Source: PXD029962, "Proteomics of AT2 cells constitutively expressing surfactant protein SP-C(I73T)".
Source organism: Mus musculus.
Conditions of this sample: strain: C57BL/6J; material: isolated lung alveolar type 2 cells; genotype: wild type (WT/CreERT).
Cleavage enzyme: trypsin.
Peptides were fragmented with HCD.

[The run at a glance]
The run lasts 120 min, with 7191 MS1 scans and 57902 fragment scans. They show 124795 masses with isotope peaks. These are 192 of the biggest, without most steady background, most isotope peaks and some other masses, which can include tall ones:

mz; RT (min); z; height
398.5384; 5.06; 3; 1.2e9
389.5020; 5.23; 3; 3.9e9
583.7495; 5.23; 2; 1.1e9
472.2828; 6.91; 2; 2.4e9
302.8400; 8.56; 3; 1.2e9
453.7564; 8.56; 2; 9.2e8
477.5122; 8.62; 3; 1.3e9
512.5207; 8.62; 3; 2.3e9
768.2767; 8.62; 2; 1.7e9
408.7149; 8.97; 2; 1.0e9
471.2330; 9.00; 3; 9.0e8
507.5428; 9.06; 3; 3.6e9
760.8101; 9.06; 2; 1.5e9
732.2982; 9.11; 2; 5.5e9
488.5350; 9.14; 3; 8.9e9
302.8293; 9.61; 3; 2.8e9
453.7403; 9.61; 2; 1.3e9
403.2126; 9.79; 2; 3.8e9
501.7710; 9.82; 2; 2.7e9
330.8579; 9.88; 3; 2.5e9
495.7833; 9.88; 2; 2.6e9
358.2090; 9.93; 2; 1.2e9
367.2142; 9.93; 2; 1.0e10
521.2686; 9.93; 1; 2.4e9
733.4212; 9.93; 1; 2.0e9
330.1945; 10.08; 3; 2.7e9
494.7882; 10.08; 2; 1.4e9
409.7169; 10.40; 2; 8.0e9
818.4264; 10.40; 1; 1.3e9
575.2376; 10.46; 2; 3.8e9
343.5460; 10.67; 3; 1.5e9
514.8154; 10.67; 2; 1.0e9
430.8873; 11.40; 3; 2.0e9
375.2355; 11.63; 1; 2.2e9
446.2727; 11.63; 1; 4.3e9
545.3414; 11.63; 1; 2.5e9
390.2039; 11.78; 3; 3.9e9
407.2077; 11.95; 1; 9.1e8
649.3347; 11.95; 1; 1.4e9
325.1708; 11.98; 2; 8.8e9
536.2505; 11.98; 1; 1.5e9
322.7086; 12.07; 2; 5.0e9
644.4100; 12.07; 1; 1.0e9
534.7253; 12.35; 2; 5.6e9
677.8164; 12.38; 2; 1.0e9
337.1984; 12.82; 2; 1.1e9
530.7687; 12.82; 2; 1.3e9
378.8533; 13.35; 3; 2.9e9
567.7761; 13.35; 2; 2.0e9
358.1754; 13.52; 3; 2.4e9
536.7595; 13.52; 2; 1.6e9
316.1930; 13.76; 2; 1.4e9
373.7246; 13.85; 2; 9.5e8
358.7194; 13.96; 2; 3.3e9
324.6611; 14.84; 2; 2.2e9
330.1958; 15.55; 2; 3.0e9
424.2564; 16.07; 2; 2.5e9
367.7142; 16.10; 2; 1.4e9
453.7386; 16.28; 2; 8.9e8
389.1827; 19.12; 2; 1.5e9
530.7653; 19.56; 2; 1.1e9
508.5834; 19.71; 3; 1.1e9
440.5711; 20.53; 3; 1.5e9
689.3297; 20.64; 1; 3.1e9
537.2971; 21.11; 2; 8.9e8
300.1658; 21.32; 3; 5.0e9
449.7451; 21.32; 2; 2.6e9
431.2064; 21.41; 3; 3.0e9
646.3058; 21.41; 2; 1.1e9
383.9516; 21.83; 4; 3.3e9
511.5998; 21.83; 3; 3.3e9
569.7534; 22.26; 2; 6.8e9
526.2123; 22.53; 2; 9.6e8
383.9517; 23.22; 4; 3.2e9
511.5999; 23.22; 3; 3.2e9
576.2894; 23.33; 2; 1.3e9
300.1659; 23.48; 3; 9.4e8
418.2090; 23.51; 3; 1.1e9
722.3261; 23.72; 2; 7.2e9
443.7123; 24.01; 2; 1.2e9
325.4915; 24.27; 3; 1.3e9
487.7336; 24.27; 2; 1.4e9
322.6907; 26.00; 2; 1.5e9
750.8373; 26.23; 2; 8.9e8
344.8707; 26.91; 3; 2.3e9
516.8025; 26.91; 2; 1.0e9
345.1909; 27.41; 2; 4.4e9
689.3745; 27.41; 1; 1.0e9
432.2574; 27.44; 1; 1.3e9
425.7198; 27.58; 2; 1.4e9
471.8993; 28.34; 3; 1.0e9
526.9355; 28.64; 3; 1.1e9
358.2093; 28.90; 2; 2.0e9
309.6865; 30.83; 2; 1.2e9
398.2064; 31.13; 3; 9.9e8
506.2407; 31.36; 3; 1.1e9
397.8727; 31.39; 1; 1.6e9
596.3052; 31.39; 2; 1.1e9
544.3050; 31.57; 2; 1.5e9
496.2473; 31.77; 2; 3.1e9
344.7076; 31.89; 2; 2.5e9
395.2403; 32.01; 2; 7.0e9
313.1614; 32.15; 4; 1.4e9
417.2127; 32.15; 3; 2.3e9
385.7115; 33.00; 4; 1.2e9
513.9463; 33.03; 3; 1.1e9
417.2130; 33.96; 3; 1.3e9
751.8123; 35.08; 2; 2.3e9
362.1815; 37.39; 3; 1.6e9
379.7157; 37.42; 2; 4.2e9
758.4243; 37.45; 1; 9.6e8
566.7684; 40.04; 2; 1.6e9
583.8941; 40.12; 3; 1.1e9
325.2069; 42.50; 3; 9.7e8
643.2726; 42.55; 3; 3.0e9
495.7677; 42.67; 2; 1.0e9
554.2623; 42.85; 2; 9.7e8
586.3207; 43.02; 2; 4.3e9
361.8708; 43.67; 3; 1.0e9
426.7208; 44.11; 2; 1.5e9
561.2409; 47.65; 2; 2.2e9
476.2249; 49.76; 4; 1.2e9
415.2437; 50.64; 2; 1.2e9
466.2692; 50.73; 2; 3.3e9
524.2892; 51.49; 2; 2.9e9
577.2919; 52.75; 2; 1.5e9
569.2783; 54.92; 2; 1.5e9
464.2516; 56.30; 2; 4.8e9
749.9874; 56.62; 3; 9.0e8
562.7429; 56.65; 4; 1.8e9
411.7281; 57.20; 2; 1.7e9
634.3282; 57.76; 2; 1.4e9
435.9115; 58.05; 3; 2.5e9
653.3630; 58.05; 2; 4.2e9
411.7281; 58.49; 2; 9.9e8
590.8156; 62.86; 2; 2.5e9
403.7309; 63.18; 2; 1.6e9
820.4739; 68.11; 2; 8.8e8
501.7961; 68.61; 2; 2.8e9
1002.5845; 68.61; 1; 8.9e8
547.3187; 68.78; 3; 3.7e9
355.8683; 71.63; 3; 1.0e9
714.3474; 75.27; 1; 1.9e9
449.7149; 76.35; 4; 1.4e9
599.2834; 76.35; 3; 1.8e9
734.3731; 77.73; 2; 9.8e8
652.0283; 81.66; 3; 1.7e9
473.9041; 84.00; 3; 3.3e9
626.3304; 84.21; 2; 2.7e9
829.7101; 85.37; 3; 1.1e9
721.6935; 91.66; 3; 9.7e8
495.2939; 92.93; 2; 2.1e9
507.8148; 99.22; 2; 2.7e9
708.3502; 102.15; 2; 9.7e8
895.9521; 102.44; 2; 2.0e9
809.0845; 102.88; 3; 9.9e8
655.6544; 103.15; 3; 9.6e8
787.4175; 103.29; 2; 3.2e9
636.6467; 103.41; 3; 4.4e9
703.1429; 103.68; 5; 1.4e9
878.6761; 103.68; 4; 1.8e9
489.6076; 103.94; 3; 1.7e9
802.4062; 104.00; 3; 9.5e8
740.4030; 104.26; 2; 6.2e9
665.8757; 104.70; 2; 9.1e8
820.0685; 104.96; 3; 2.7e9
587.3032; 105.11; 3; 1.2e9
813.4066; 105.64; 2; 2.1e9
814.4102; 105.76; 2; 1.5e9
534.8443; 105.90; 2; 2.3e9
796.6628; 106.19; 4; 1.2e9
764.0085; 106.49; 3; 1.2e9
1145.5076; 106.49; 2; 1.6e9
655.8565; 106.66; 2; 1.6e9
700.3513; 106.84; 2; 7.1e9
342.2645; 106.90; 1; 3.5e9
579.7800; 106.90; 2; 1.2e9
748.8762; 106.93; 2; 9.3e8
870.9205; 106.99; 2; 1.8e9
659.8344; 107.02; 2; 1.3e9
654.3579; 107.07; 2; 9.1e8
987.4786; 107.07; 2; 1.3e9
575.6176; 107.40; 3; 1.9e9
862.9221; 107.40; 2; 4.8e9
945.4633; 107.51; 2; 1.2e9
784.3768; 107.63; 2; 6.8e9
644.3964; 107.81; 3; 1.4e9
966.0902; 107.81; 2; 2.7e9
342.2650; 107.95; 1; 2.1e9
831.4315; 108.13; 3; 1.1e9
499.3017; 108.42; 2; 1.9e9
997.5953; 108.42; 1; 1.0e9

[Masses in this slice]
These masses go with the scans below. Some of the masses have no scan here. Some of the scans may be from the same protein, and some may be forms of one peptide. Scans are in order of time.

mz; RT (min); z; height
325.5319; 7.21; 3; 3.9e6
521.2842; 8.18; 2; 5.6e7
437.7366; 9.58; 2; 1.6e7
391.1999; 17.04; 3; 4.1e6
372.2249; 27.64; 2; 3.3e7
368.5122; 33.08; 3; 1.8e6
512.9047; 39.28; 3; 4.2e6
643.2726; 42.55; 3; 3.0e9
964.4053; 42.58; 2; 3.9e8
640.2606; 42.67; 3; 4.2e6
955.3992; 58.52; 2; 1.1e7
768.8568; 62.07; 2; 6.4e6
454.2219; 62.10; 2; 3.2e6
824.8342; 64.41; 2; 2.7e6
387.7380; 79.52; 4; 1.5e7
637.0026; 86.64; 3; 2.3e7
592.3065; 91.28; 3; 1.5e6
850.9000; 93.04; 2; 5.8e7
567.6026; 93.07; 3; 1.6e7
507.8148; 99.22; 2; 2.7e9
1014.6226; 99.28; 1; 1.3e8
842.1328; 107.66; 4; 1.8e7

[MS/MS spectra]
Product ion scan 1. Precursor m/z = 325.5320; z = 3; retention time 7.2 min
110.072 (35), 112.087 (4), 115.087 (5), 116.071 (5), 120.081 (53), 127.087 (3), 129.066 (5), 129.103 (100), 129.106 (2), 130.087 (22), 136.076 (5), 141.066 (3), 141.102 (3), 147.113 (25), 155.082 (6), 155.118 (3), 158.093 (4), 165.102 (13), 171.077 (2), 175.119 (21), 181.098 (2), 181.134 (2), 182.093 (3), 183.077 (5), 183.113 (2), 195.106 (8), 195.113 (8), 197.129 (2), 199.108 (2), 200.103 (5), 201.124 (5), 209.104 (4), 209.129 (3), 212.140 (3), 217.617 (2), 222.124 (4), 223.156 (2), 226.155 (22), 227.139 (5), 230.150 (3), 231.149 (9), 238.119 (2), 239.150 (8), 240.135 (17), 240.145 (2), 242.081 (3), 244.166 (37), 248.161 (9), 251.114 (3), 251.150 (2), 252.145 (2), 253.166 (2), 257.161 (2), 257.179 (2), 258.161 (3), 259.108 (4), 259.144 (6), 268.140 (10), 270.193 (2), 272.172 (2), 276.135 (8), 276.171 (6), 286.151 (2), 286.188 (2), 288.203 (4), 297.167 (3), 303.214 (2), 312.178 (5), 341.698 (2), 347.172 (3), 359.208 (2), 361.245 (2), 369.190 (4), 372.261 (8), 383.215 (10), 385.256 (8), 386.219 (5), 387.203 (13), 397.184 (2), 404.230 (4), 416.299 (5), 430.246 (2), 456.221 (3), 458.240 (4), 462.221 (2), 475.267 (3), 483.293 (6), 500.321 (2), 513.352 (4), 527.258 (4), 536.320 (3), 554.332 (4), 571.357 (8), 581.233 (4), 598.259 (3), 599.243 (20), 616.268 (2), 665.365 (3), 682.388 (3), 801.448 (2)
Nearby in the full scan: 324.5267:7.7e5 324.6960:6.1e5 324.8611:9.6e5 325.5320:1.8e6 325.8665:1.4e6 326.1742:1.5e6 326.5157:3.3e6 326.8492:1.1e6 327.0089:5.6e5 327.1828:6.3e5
Proposed peptide: KFQAQKPK (99%)
Fragment annotation: 120.08 immonium F | 129.10 y1-H2O | 130.09 y1-NH3 | 147.11 y1 | 226.16 y2-H2O | 227.14 y2-NH3 | 244.17 y2 | 258.16 b2-H2O | 259.14 b2-NH3 | 276.17 b2 | 341.70 y6-NH3²⁺ | 347.17 internal FQA | 372.26 y3 | 386.22 b3-H2O | 387.20 b3-NH3 | 404.23 b3 | 458.24 b4-NH3 | 475.27 b4 | 483.29 y4-NH3 | 500.32 y4 | 554.33 y5-NH3 | 571.36 y5 | 682.39 y6-NH3

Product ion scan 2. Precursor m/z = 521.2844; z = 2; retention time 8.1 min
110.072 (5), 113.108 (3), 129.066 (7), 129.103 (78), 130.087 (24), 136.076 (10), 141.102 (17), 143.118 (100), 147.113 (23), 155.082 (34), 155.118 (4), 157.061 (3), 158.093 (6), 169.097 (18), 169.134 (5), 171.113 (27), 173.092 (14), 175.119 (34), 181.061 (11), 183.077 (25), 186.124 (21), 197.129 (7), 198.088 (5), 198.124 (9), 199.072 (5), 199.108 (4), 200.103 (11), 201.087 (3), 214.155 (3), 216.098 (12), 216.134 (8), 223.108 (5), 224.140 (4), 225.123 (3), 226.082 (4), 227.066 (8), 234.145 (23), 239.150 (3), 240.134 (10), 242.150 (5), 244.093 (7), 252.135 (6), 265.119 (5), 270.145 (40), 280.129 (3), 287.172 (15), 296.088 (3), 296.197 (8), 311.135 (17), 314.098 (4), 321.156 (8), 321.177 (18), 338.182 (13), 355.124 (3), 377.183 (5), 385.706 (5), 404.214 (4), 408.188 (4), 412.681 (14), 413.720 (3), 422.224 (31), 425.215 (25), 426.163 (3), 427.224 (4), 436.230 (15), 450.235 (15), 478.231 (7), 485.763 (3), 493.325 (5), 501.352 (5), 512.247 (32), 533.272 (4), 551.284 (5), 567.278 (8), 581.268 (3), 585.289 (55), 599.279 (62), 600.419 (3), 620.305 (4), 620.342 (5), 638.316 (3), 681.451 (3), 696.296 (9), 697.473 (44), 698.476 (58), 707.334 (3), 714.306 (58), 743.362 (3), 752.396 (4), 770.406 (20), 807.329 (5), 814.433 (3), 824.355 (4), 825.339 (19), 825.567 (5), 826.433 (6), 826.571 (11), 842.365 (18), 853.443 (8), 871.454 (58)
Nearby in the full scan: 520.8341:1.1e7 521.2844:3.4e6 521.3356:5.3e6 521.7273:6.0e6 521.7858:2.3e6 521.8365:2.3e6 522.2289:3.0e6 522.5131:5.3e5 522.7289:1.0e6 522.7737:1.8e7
Proposed peptide: AVTK[Carbamidomethyl]YTSSK (90%)
Fragment annotation: 129.10 y1-H2O | 130.09 y1-NH3 | 136.08 immonium Y | 143.12 a2 | 147.11 y1 | 171.11 b2 | 216.13 y2-H2O | 234.15 y2 | 321.18 y3 | 385.71 y6²⁺ | 404.21 y4-H2O | 422.22 y4 | 427.22 y7-H2O²⁺ | 436.23 y7²⁺ | 450.24 internal TK[Carbamidomethyl]Y | 485.76 y8²⁺ | 551.28 internal TK[Carbamidomethyl]YT | 567.28 y5-H2O | 585.29 y5 | 620.34 b5 | 752.40 y6-H2O | 770.41 y6 | 853.44 y7-H2O | 871.45 y7

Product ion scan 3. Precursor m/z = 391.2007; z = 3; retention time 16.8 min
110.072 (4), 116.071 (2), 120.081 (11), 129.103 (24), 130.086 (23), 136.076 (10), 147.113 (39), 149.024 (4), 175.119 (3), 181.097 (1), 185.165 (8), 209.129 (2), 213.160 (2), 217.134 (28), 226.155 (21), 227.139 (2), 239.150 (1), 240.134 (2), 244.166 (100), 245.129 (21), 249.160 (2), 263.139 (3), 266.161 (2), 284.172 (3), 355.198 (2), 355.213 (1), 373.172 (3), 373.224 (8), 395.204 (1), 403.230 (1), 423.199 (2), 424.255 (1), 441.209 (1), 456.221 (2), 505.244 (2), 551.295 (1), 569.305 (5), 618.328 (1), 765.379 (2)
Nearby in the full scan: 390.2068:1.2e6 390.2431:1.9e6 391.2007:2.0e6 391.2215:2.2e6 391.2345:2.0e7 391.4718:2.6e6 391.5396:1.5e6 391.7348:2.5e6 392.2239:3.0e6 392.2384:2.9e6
Proposed peptide: not identified

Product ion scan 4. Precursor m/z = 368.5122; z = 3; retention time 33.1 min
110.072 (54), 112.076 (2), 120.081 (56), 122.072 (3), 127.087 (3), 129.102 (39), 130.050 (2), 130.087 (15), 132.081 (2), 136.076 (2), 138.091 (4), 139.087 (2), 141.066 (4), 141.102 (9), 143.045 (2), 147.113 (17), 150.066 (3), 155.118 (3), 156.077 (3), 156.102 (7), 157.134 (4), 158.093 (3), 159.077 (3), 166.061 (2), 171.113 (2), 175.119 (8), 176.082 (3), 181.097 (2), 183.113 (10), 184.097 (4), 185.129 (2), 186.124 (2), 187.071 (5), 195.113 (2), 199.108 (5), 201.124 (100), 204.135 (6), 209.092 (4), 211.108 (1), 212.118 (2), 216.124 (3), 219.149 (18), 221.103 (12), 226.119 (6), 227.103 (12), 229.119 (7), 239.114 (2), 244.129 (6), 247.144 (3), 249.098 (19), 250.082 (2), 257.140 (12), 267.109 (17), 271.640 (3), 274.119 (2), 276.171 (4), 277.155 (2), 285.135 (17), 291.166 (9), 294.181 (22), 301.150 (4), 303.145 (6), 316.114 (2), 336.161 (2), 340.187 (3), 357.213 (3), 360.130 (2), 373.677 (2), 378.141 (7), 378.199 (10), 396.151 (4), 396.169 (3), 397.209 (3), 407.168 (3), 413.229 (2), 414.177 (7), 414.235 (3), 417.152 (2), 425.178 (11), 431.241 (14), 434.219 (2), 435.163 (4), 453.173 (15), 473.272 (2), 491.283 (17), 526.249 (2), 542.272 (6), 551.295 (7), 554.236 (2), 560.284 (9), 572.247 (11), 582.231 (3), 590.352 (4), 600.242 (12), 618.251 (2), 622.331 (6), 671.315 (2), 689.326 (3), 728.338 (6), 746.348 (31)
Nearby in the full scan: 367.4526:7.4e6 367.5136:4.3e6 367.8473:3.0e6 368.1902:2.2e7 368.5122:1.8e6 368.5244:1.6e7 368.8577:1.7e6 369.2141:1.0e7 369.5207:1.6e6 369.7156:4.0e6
Proposed peptide: unidentified

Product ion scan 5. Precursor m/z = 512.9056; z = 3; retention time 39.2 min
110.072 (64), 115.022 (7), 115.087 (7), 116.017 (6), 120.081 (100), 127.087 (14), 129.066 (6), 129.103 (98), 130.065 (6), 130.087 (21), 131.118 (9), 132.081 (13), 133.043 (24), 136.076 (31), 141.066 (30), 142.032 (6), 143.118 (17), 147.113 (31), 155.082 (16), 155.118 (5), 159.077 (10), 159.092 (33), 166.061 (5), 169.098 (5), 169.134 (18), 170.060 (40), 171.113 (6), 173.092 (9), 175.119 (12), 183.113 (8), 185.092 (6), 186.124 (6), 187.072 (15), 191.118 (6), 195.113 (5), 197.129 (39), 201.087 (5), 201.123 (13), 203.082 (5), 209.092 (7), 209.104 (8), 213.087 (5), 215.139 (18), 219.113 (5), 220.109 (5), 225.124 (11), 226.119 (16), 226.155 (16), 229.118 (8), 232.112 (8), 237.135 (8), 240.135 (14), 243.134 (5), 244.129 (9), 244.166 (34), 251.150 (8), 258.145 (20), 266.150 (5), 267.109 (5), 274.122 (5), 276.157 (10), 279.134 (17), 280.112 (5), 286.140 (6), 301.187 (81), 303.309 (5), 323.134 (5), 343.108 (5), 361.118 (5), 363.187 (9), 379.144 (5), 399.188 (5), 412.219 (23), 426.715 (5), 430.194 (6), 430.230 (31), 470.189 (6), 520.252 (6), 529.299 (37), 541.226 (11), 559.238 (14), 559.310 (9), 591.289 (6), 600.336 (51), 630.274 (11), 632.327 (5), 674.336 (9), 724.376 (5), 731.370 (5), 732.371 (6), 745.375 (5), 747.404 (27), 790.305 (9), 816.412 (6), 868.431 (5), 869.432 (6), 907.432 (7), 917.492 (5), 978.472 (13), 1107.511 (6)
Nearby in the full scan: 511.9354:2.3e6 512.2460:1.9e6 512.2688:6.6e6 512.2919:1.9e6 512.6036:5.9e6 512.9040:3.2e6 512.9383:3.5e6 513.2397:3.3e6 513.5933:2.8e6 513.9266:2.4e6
Proposed peptide: ADDKEAC[Carbamidomethyl]FAVEGPK (99%)
Fragment annotation: 120.08 immonium F | 129.10 y1-H2O | 130.09 y1-NH3 | 133.04 immonium C(cam) | 147.11 y1 | 159.08 a2 | 187.07 b2 | 226.16 y2-H2O | 244.17 y2 | 286.14 internal VEG | 301.19 y3 | 343.11 internal EAC[Carbamidomethyl]-H2O | 361.12 internal EAC[Carbamidomethyl] | 379.14 internal AC[Carbamidomethyl]F | 412.22 y4-H2O | 430.19 b4 | 430.23 y4 | 529.30 y5 | 541.23 b5-H2O | 559.24 b5 | 600.34 y6 | 630.27 b6 | 747.40 y7 | 790.31 b7 | 907.43 y8 | 978.47 y9 | 1107.51 y10

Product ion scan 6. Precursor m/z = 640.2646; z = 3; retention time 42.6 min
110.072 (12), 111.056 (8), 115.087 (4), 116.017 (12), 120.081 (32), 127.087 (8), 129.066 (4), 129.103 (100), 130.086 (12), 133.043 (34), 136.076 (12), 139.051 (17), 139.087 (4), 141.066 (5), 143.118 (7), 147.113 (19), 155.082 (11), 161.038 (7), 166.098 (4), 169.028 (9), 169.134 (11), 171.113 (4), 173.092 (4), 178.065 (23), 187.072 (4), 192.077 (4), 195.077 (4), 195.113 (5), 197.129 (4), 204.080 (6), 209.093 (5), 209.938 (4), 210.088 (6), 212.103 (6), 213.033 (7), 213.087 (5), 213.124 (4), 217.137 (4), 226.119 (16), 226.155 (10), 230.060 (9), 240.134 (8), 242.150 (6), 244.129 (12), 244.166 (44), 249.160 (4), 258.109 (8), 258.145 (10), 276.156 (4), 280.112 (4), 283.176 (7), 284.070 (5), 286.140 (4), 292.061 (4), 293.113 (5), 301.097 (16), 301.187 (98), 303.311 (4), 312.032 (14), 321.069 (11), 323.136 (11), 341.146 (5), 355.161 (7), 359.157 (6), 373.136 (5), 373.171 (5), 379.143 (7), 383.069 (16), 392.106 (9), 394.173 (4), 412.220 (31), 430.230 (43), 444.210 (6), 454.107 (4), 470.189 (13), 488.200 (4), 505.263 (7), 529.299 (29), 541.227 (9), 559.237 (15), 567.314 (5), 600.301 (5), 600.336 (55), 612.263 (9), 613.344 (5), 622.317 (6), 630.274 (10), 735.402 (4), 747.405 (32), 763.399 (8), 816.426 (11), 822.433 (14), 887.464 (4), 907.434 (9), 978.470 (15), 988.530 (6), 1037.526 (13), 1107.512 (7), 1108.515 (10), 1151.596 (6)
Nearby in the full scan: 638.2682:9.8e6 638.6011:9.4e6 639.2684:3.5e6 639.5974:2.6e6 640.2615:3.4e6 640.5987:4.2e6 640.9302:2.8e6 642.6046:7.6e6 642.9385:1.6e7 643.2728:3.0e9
Compared with scan 5, this peptide measures about 382.08 Da heavier. Shared peaks include scan 5's y3, y4, y5, y6, y7, y8, y9 and y10.
Proposed peptide: C[Carbamidomethyl]C[Trioxidation]AADDKEAC[Carbamidomethyl]FAVEGPK (90%)
Fragment annotation: 120.08 immonium F | 127.09 internal GP-CO | 129.10 y1-H2O | 130.09 y1-NH3 | 133.04 a1 | 143.12 internal AV-CO | 147.11 y1 | 155.08 internal GP | 171.11 internal AV | 187.07 internal AD | 226.16 y2-H2O | 240.13 internal KE-H2O | 244.13 internal DK | 244.17 y2 | 258.11 internal AAD | 258.15 internal KE | 283.18 y3-H2O | 286.14 internal VEG | 301.19 y3 | 312.03 b2 | 355.16 internal DKE-H2O | 359.16 internal DDK | 373.14 internal AADD | 373.17 internal DKE | 379.14 internal AC[Carbamidomethyl]F | 383.07 b3 | 412.22 y4-H2O | 430.23 y4 | 444.21 internal DKEA | 454.11 b4 | 488.20 internal DDKE | 529.30 y5 | 600.34 y6 | 747.41 y7 | 907.43 y8 | 978.47 y9 | 1107.51 y10

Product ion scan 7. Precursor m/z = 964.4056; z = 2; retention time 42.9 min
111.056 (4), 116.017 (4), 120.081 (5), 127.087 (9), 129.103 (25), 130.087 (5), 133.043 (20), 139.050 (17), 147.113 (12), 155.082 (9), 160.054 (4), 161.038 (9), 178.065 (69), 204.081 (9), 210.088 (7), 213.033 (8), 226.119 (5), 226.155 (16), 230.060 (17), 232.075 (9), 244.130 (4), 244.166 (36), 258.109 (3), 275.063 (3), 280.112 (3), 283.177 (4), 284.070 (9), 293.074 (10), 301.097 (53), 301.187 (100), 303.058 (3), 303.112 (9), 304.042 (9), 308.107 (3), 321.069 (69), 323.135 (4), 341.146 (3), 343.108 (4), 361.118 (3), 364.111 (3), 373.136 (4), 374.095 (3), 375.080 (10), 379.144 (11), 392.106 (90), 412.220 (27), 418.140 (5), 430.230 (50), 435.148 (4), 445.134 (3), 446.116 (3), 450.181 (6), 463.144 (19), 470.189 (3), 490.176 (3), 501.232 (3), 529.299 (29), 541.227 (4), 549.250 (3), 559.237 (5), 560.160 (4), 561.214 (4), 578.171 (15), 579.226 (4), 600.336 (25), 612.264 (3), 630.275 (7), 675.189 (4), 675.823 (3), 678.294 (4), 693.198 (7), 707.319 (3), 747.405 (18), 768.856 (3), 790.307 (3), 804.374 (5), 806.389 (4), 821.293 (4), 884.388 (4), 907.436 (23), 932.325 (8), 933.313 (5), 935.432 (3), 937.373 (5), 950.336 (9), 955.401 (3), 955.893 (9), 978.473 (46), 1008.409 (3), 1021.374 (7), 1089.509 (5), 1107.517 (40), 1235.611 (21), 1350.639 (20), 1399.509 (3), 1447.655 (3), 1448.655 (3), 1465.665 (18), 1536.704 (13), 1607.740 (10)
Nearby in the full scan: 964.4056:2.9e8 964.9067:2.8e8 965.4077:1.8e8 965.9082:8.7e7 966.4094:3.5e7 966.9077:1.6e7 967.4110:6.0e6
Compared with scan 6, this peptide measures about 9.02 Da heavier. Shared peaks include that scan's y3, y4, y5, y6, y7, y8, y9 and y10. Moved by the same mass: that scan's b4 to 463.14.
Proposed peptide: C[Carbamidomethyl]C[Carbamidomethyl]AADDKEAC[Carbamidomethyl]FAVEGPK (99%)
Fragment annotation: 120.08 immonium F | 127.09 internal GP-CO | 129.10 y1-H2O | 130.09 y1-NH3 | 133.04 a1 | 147.11 y1 | 155.08 internal GP | 204.08 internal C[Carbamidomethyl]A-CO | 226.16 y2-H2O | 232.08 internal C[Carbamidomethyl]A | 244.13 internal DK | 244.17 y2 | 258.11 internal AAD | 280.11 internal C[Carbamidomethyl]F-CO | 283.18 y3-H2O | 293.07 a2 | 301.19 y3 | 303.06 b2-H2O | 303.11 internal C[Carbamidomethyl]AA | 308.11 internal C[Carbamidomethyl]F | 321.07 b2 | 343.11 internal EAC[Carbamidomethyl]-H2O | 361.12 internal EAC[Carbamidomethyl] | 364.11 a3 | 373.14 internal AADD | 374.10 b3-H2O | 379.14 internal AC[Carbamidomethyl]F | 392.11 b3 | 412.22 y4-H2O | 418.14 internal C[Carbamidomethyl]AAD | 430.23 y4 | 435.15 a4 | 445.13 b4-H2O | 450.18 internal AC[Carbamidomethyl]FA | 463.14 b4 | 529.30 y5 | 560.16 b5-H2O | 578.17 b5 | 600.34 y6 | 675.19 b6-H2O | 675.82 y12²⁺ | 693.20 b6 | 747.41 y7 | 768.86 y14²⁺ | 804.37 y15²⁺ | 821.29 b7 | 884.39 y16²⁺ | 907.44 y8 | 932.33 b8-H2O | 933.31 b8-NH3 | 950.34 b8 | 955.40 precursor-H2O²⁺ | 955.89 precursor-NH3²⁺ | 978.47 y9 | 1021.37 b9 | 1089.51 y10-H2O | 1107.52 y10 | 1235.61 y11 | 1350.64 y12 | 1399.51 b12 | 1447.66 y13-H2O | 1448.66 y13-H2O M+1 | 1465.67 y13 | 1536.70 y14 | 1607.74 y15

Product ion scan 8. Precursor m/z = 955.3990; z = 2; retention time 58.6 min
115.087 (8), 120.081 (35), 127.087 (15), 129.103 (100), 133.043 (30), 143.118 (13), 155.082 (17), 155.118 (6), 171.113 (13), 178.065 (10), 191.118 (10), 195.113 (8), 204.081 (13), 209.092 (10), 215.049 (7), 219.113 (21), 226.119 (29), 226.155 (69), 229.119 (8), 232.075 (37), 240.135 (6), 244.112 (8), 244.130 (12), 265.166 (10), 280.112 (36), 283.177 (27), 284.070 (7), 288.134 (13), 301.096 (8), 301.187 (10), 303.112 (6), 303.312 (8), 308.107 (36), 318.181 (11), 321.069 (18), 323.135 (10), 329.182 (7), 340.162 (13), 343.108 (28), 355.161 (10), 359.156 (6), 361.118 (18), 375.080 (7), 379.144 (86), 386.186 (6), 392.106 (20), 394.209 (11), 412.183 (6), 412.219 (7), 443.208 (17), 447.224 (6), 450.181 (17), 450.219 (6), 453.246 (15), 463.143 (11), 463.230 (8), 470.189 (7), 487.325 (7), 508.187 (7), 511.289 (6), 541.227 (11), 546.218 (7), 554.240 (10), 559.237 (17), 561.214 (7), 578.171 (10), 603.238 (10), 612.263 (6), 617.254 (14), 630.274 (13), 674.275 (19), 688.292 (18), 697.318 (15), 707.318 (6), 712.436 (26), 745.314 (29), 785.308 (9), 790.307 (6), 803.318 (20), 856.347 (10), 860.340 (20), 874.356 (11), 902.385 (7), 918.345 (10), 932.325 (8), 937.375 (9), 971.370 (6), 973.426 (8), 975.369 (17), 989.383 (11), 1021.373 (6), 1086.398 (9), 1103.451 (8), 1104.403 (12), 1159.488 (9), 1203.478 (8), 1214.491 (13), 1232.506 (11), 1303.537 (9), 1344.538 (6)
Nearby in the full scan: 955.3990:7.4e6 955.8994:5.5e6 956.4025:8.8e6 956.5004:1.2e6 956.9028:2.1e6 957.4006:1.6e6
Proposed peptide: no confident match

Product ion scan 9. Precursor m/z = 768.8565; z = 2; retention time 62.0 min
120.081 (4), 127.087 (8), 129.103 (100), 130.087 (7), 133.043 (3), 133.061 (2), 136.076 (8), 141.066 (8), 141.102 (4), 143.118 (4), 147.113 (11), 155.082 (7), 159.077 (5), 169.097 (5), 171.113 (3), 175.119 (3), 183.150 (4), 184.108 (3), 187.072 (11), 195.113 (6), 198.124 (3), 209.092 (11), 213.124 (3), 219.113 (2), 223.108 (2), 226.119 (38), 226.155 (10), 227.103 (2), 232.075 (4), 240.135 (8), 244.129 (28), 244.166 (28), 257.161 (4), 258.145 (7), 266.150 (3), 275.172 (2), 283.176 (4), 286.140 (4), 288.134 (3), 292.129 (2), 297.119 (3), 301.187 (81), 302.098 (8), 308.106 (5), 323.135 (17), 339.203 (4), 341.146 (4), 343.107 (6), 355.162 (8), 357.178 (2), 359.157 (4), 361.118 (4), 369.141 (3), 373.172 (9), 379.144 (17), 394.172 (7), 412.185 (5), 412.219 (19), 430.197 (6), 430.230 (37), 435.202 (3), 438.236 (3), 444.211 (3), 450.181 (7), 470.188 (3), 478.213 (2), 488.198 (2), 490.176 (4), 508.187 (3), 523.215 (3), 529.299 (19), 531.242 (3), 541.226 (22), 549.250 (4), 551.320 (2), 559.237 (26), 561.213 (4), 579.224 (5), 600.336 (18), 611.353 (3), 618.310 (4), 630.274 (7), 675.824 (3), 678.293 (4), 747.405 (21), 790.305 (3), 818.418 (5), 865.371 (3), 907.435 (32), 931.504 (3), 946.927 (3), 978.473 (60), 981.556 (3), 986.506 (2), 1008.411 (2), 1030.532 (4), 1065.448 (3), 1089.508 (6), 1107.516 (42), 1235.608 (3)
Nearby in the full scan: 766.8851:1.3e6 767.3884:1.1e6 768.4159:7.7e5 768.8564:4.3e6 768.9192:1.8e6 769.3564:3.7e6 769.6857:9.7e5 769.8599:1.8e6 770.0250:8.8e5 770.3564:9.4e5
The same neutral mass as scan 5, in a different charge state, but 23 min later. Recurring here: that scan's y3, y4, y5, y6, y7, y8, y9 and y10.
Proposed peptide: ADDKEAC[Carbamidomethyl]FAVEGPK (99%)
Fragment annotation: 120.08 immonium F | 127.09 internal GP-CO | 129.10 y1-H2O | 130.09 y1-NH3 | 133.04 immonium C(cam) | 143.12 internal AV-CO | 147.11 y1 | 155.08 internal GP | 159.08 a2 | 171.11 internal AV | 187.07 b2 | 219.11 internal FA | 226.16 y2-H2O | 232.08 internal AC[Carbamidomethyl] | 240.14 internal KE-H2O | 244.13 internal DK | 244.17 y2 | 258.15 internal KE | 283.18 y3-H2O | 286.14 internal VEG | 301.19 y3 | 302.10 b3 | 308.11 internal C[Carbamidomethyl]F | 343.11 internal EAC[Carbamidomethyl]-H2O | 355.16 internal DKE-H2O | 357.18 internal AVEG | 359.16 internal DDK | 361.12 internal EAC[Carbamidomethyl] | 373.17 internal DKE | 379.14 internal AC[Carbamidomethyl]F | 412.19 b4-H2O | 412.22 y4-H2O | 430.20 b4 | 430.23 y4 | 444.21 internal DKEA | 450.18 internal AC[Carbamidomethyl]FA | 478.21 internal C[Carbamidomethyl]FAV | 488.20 internal DDKE | 508.19 internal EAC[Carbamidomethyl]F | 529.30 y5 | 531.24 a5 | 541.23 b5-H2O | 559.24 b5 | 600.34 y6 | 618.31 y11²⁺ | 630.27 b6 | 675.82 y12²⁺ | 747.41 y7 | 790.31 b7 | 907.44 y8 | 978.47 y9 | 1008.41 b9 | 1089.51 y10-H2O | 1107.52 y10 | 1235.61 y11

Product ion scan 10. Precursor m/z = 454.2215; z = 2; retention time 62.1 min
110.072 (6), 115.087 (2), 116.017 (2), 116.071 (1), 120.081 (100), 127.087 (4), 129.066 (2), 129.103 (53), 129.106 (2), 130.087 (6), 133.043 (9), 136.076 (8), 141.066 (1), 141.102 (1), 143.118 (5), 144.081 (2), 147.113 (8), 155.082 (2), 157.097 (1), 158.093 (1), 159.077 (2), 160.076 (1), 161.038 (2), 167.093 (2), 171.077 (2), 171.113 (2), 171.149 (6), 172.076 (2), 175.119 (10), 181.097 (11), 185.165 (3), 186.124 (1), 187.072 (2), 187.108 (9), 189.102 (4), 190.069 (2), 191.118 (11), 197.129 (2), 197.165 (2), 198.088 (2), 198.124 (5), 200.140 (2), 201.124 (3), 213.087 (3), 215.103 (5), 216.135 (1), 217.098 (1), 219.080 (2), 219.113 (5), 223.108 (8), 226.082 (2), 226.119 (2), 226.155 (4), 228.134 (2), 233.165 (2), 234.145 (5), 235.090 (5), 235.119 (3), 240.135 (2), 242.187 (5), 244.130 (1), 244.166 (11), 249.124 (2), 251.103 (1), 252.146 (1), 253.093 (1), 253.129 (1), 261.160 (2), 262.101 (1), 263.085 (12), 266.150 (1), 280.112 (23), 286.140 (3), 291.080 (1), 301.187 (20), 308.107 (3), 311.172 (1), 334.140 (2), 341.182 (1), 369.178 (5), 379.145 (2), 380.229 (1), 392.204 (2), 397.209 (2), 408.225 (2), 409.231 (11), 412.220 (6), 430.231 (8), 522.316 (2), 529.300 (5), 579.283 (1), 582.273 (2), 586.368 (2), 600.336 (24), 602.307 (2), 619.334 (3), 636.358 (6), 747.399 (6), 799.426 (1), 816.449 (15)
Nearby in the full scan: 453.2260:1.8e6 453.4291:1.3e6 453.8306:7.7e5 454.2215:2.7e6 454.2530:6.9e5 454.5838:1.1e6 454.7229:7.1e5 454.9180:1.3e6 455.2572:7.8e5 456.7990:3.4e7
Compared with scan 5, the neutral mass is about 629.27 Da lighter. Recurring here: that scan's y1, y2, y3, y4, y5, y6 and y7.
Proposed peptide: C[Carbamidomethyl]FAVEGPK (99%)
Fragment annotation: 120.08 immonium F | 127.09 internal GP-CO | 129.10 y1-H2O | 130.09 y1-NH3 | 133.04 a1 | 143.12 internal AV-CO | 147.11 y1 | 155.08 internal GP | 159.08 internal EG-CO | 171.11 internal AV | 187.07 internal EG | 191.12 internal FA-CO | 219.11 internal FA | 226.16 y2-H2O | 244.17 y2 | 280.11 a2 | 286.14 internal VEG | 301.19 y3 | 308.11 b2 | 379.15 b3 | 412.22 y4-H2O | 430.23 y4 | 529.30 y5 | 600.34 y6 | 747.40 y7

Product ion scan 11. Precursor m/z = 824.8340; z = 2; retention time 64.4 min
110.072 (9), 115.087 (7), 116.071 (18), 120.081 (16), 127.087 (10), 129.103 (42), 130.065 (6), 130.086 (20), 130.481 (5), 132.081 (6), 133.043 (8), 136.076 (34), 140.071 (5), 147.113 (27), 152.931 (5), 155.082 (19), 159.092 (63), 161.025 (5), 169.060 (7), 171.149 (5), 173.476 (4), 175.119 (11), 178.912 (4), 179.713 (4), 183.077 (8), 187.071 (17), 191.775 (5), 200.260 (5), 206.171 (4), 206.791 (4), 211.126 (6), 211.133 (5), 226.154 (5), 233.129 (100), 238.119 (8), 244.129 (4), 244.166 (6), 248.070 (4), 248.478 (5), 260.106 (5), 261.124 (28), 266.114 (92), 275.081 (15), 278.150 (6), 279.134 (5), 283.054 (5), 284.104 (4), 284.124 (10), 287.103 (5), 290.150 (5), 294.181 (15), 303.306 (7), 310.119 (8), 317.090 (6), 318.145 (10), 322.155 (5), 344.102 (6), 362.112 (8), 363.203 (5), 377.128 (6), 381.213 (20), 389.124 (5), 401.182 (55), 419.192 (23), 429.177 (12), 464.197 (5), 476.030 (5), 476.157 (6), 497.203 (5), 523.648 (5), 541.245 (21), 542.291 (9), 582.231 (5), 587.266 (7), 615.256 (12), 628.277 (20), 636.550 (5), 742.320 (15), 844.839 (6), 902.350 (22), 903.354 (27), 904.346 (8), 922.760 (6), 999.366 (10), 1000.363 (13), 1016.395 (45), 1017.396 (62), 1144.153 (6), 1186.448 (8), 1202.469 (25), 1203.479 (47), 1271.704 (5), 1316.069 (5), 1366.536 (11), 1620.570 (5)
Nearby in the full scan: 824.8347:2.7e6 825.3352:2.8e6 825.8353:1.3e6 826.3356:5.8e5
Proposed peptide: EGPYWNC[Carbamidomethyl]NSC[Carbamidomethyl]SFK (99%)
Fragment annotation: 120.08 immonium F | 129.10 y1-H2O | 130.09 y1-NH3 | 133.04 immonium C(cam) | 136.08 immonium Y | 147.11 y1 | 159.09 immonium W | 169.06 b2-H2O | 187.07 b2 | 266.11 b3-H2O | 284.12 b3 | 294.18 y2 | 318.15 internal GPY | 344.10 internal C[Carbamidomethyl]NS-H2O | 362.11 internal C[Carbamidomethyl]NS | 363.20 y3-H2O | 381.21 y3 | 389.12 internal NC[Carbamidomethyl]N | 429.18 b4-H2O | 464.20 internal YWN | 476.16 internal NC[Carbamidomethyl]NS | 541.25 y4 | 615.26 b5-H2O | 628.28 y5 | 742.32 y6 | 902.35 y7 | 999.37 y8-NH3 | 1016.40 y8 | 1202.47 y9

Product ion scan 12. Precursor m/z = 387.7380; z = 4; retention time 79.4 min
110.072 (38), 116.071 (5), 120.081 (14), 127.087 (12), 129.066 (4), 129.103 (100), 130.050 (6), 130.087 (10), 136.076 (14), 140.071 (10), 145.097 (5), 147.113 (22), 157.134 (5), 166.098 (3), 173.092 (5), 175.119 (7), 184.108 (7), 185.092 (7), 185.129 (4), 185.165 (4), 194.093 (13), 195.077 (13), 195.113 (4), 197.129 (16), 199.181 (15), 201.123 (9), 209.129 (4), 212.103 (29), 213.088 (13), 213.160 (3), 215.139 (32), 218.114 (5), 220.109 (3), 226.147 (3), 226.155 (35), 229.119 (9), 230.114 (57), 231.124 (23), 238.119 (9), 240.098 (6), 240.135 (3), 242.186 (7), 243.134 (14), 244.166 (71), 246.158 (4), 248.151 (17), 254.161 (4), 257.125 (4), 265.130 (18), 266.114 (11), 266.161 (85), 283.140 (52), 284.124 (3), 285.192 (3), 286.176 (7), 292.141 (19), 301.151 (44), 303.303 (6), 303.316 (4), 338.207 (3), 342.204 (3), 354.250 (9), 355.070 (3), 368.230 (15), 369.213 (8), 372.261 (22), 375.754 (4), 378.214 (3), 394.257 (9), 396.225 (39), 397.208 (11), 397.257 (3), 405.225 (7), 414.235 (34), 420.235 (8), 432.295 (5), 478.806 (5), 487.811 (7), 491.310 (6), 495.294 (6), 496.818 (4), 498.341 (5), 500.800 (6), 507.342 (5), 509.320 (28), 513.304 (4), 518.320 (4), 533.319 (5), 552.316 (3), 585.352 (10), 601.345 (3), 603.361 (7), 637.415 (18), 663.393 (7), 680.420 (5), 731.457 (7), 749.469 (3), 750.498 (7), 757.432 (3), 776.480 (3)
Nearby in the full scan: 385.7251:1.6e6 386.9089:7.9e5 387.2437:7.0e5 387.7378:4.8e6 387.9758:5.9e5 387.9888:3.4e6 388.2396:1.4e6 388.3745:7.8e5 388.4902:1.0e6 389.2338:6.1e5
Proposed peptide: unassigned

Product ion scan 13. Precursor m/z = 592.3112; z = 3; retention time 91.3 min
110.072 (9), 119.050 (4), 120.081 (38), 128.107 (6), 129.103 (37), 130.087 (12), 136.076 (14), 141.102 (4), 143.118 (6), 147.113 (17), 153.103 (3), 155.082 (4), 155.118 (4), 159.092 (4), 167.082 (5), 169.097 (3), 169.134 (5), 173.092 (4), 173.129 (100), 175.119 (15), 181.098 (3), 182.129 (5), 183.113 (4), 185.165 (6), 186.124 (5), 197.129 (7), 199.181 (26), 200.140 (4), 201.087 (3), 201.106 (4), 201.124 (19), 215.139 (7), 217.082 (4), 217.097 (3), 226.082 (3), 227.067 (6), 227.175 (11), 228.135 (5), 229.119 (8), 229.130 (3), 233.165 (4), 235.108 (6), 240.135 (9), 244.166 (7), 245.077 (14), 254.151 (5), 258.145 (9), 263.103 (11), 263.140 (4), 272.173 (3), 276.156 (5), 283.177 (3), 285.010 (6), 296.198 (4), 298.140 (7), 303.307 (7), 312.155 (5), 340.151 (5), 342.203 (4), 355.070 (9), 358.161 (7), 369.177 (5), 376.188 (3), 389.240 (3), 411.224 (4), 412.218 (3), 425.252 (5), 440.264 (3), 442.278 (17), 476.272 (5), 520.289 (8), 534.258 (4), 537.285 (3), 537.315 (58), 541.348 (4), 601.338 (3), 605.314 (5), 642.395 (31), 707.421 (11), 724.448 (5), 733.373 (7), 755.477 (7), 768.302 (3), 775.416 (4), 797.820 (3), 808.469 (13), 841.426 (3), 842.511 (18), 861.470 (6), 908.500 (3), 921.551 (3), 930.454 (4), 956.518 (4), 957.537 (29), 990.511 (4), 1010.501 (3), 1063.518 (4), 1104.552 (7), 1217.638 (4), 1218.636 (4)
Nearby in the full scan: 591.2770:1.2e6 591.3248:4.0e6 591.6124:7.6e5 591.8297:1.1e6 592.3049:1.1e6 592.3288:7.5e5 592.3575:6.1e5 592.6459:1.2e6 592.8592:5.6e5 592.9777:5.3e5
Proposed peptide: SLEDLLNEKQESLEK (99%)
Fragment annotation: 129.10 y1-H2O | 130.09 y1-NH3 | 147.11 y1 | 173.13 a2 | 183.11 b2-H2O | 201.12 b2 | 258.15 y2-H2O | 276.16 y2 | 312.16 b3-H2O | 340.15 internal LED-H2O | 342.20 internal DLL | 358.16 internal LED | 389.24 y3 | 476.27 y4 | 605.31 y5 | 733.37 y6 | 861.47 y7 | 990.51 y8 | 1104.55 y9 | 1217.64 y10 | 1218.64 y10 M+1

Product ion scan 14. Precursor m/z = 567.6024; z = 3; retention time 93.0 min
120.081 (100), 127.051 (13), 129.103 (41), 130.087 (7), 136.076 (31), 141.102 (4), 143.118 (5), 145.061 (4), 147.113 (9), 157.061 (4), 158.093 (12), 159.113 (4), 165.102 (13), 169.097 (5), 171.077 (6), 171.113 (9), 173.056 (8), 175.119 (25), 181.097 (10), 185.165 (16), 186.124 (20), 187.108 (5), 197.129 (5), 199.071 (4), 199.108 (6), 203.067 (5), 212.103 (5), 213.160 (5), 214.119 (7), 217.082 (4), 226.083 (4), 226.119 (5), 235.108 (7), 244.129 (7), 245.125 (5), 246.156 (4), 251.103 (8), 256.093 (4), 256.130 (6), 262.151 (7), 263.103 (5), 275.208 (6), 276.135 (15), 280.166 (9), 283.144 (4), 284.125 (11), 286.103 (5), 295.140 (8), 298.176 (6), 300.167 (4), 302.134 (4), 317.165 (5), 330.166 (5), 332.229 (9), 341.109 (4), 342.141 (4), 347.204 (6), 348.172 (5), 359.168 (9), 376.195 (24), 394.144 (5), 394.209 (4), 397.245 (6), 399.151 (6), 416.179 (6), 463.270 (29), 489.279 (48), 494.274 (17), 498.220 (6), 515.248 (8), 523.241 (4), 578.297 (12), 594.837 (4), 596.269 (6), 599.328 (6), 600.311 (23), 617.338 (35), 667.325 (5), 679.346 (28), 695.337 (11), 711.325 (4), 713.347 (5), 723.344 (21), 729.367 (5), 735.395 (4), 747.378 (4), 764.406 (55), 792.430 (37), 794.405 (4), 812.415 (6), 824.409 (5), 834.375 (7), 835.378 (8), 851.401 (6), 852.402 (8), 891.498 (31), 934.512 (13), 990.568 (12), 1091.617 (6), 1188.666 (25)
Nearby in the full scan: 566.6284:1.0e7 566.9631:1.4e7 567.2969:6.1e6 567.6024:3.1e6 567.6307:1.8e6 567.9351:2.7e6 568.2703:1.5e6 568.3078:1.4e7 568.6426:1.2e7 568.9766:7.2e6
Proposed peptide: GDQSTDYGIFQINSR (99%)
Fragment annotation: 120.08 immonium F | 136.08 immonium Y | 145.06 a2 | 158.09 y1-NH3 | 173.06 b2 | 175.12 y1 | 245.13 y2-NH3 | 262.15 y2 | 300.17 y5-H2O²⁺ | 359.17 y3-NH3 | 376.20 y3 | 489.28 y4 | 599.33 y5-H2O | 600.31 y5-NH3 | 617.34 y5 | 747.38 y6-NH3 | 764.41 y6 | 934.51 y8
Probably co-isolated: VIKDFMIQGGDFTAR, charge 3, m/z 566.63; its peaks: 213.16 b2 | 246.16 y2 | 347.20 y3 | 494.27 y4 | 723.34 y7 | 851.40 y8

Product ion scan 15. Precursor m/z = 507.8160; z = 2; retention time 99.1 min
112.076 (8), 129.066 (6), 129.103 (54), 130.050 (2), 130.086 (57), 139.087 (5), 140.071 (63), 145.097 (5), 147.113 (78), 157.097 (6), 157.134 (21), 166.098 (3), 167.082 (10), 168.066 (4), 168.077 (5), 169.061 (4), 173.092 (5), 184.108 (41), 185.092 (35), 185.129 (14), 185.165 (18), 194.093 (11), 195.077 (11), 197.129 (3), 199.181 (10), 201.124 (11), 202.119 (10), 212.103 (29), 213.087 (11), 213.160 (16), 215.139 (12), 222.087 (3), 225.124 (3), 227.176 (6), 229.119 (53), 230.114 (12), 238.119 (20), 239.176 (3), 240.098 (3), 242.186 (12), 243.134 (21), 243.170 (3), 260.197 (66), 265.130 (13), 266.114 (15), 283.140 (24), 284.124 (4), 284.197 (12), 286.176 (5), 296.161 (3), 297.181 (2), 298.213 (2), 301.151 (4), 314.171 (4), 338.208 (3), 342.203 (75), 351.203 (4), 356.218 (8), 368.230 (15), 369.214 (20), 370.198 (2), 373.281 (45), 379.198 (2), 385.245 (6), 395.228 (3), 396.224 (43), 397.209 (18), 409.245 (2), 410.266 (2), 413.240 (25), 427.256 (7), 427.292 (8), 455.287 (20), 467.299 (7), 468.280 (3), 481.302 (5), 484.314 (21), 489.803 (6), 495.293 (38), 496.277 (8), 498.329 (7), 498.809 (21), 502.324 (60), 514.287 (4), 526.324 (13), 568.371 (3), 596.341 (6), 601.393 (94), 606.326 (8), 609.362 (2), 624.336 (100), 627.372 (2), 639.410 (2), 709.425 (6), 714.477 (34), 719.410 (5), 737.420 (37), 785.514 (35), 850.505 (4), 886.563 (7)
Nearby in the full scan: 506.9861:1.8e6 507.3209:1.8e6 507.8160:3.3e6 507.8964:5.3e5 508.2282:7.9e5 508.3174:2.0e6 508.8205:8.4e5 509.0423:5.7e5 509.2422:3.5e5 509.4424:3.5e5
Proposed peptide: QTALVELLK (99%)
Fragment annotation: 129.10 y1-H2O | 130.09 y1-NH3 | 145.10 internal TA-CO | 147.11 y1 | 157.13 internal AL-CO | 173.09 internal TA | 185.13 internal AL | 185.17 internal LV-CO | 199.18 internal LL-CO | 201.12 internal VE-CO | 202.12 a2 | 212.10 b2-H2O | 213.09 b2-NH3 | 213.16 internal LV | 215.14 internal EL-CO | 225.12 internal EL-H2O | 227.18 internal LL | 229.12 internal VE | 230.11 b2 | 242.19 y2-H2O | 243.13 internal EL | 243.17 y2-NH3 | 260.20 y2 | 283.14 b3-H2O | 284.12 b3-NH3 | 284.20 internal ALV | 286.18 internal TAL | 301.15 b3 | 338.21 internal ELL-H2O | 342.20 internal LVE | 356.22 internal ELL | 373.28 y3 | 385.25 internal TALV | 396.22 b4-H2O | 397.21 b4-NH3 | 413.24 internal ALVE | 455.29 internal LVEL | 484.31 y4-H2O | 495.29 b5-H2O | 496.28 b5-NH3 | 498.81 precursor-H2O²⁺ | 502.32 y4 | 601.39 y5 | 624.34 b6-H2O | 714.48 y6 | 737.42 b7-H2O | 785.51 y7 | 850.51 b8-H2O | 886.56 y8

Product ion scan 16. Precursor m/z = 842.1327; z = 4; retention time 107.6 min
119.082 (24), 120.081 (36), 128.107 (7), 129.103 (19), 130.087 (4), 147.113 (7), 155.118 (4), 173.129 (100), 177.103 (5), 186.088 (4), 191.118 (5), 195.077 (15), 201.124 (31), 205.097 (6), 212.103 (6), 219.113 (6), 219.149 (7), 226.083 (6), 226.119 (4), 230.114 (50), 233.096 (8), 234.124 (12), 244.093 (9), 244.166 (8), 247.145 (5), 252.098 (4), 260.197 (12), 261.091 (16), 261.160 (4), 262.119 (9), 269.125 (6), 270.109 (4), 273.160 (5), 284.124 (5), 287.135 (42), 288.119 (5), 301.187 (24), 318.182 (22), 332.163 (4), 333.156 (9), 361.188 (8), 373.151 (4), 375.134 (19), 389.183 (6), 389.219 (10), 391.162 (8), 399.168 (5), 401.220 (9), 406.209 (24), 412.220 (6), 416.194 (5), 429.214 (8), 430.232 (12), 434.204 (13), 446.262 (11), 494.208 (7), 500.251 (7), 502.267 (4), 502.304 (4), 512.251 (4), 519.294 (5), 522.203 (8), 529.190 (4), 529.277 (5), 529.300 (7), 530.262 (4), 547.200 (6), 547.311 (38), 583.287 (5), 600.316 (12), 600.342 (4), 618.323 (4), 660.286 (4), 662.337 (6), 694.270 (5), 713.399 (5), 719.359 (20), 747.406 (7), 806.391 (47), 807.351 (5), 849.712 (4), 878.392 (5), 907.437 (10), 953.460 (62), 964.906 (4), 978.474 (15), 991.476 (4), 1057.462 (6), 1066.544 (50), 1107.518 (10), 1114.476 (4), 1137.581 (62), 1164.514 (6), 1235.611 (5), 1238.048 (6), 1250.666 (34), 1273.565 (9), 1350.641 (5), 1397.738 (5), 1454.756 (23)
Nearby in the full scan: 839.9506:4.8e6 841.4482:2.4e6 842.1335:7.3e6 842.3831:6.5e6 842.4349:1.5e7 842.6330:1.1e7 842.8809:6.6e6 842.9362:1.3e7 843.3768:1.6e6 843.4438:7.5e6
Compared with scan 7, the neutral mass is about 1437.71 Da heavier. The peaks in common include that scan's y5, y6, y7, y8, y9, y10, y11 and y12.
Proposed peptide: TVMENFVAFVDK[Carbamidomethyl]C[Carbamidomethyl]C[Carbamidomethyl]AADDKEAC[Carbamidomethyl]FAVEGPK (60%)
Fragment annotation: 120.08 immonium F | 129.10 y1-H2O | 130.09 y1-NH3 | 147.11 y1 | 173.13 a2 | 201.12 b2 | 244.17 y2 | 284.12 internal EGP | 301.19 y3 | 318.18 internal FVA | 332.16 b3 | 361.19 internal NFV | 373.15 internal ENF-H2O | 375.13 internal MEN | 391.16 internal ENF | 412.22 y4-H2O | 430.23 y4 | 522.20 internal MENF | 529.30 y5 | 600.34 y6 | 747.41 y7 | 907.44 y8 | 978.47 y9 | 1107.52 y10 | 1114.48 y19²⁺ | 1235.61 y11 | 1350.64 y12

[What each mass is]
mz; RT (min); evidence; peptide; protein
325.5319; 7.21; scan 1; KFQAQKPK; D8Ertd738e
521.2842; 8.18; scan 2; AVTK[Carbamidomethyl]YTSSK; H2bc4 (or a close relative)
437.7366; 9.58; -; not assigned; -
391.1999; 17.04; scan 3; not assigned; -
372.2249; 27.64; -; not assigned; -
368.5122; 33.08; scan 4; not assigned; -
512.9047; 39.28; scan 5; ADDKEAC[Carbamidomethyl]FAVEGPK; ALB of Bos taurus, a contaminant
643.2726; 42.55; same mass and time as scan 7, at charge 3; C[Carbamidomethyl]C[Carbamidomethyl]AADDKEAC[Carbamidomethyl]FAVEGPK; ALB of Bos taurus, a contaminant
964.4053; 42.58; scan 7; C[Carbamidomethyl]C[Carbamidomethyl]AADDKEAC[Carbamidomethyl]FAVEGPK; ALB of Bos taurus, a contaminant
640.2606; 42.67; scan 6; C[Carbamidomethyl]C[Trioxidation]AADDKEAC[Carbamidomethyl]FAVEGPK; ALB of Bos taurus, a contaminant
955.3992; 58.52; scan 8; not assigned; -
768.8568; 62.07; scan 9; ADDKEAC[Carbamidomethyl]FAVEGPK; ALB of Bos taurus, a contaminant
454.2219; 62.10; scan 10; C[Carbamidomethyl]FAVEGPK; ALB of Bos taurus, a contaminant
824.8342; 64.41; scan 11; EGPYWNC[Carbamidomethyl]NSC[Carbamidomethyl]SFK; Ranbp2
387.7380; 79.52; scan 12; not assigned; -
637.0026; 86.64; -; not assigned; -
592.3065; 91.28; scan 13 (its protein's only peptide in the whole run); SLEDLLNEKQESLEK; Mtus1 (rests on one peptide)
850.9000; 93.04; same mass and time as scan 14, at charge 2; GDQSTDYGIFQINSR; Lyz2
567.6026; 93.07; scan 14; GDQSTDYGIFQINSR; Lyz2
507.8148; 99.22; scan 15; QTALVELLK; ALB of Bos taurus, a contaminant
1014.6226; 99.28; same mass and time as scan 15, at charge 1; QTALVELLK; ALB of Bos taurus, a contaminant
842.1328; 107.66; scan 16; TVMENFVAFVDK[Carbamidomethyl]C[Carbamidomethyl]C[Carbamidomethyl]AADDKEAC[Carbamidomethyl]FAVEGPK (uncertain); ALB of Bos taurus, a contaminant, if the peptide is right

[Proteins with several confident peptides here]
- Scans 5, 6, 7, 9, 10 and 15: 4 peptides of Albumin (ALB, P02769, Bos taurus), a common contaminant. These scans cover residues 549-557 and 581-597 of its 607 residues. Scan 16 may belong here too.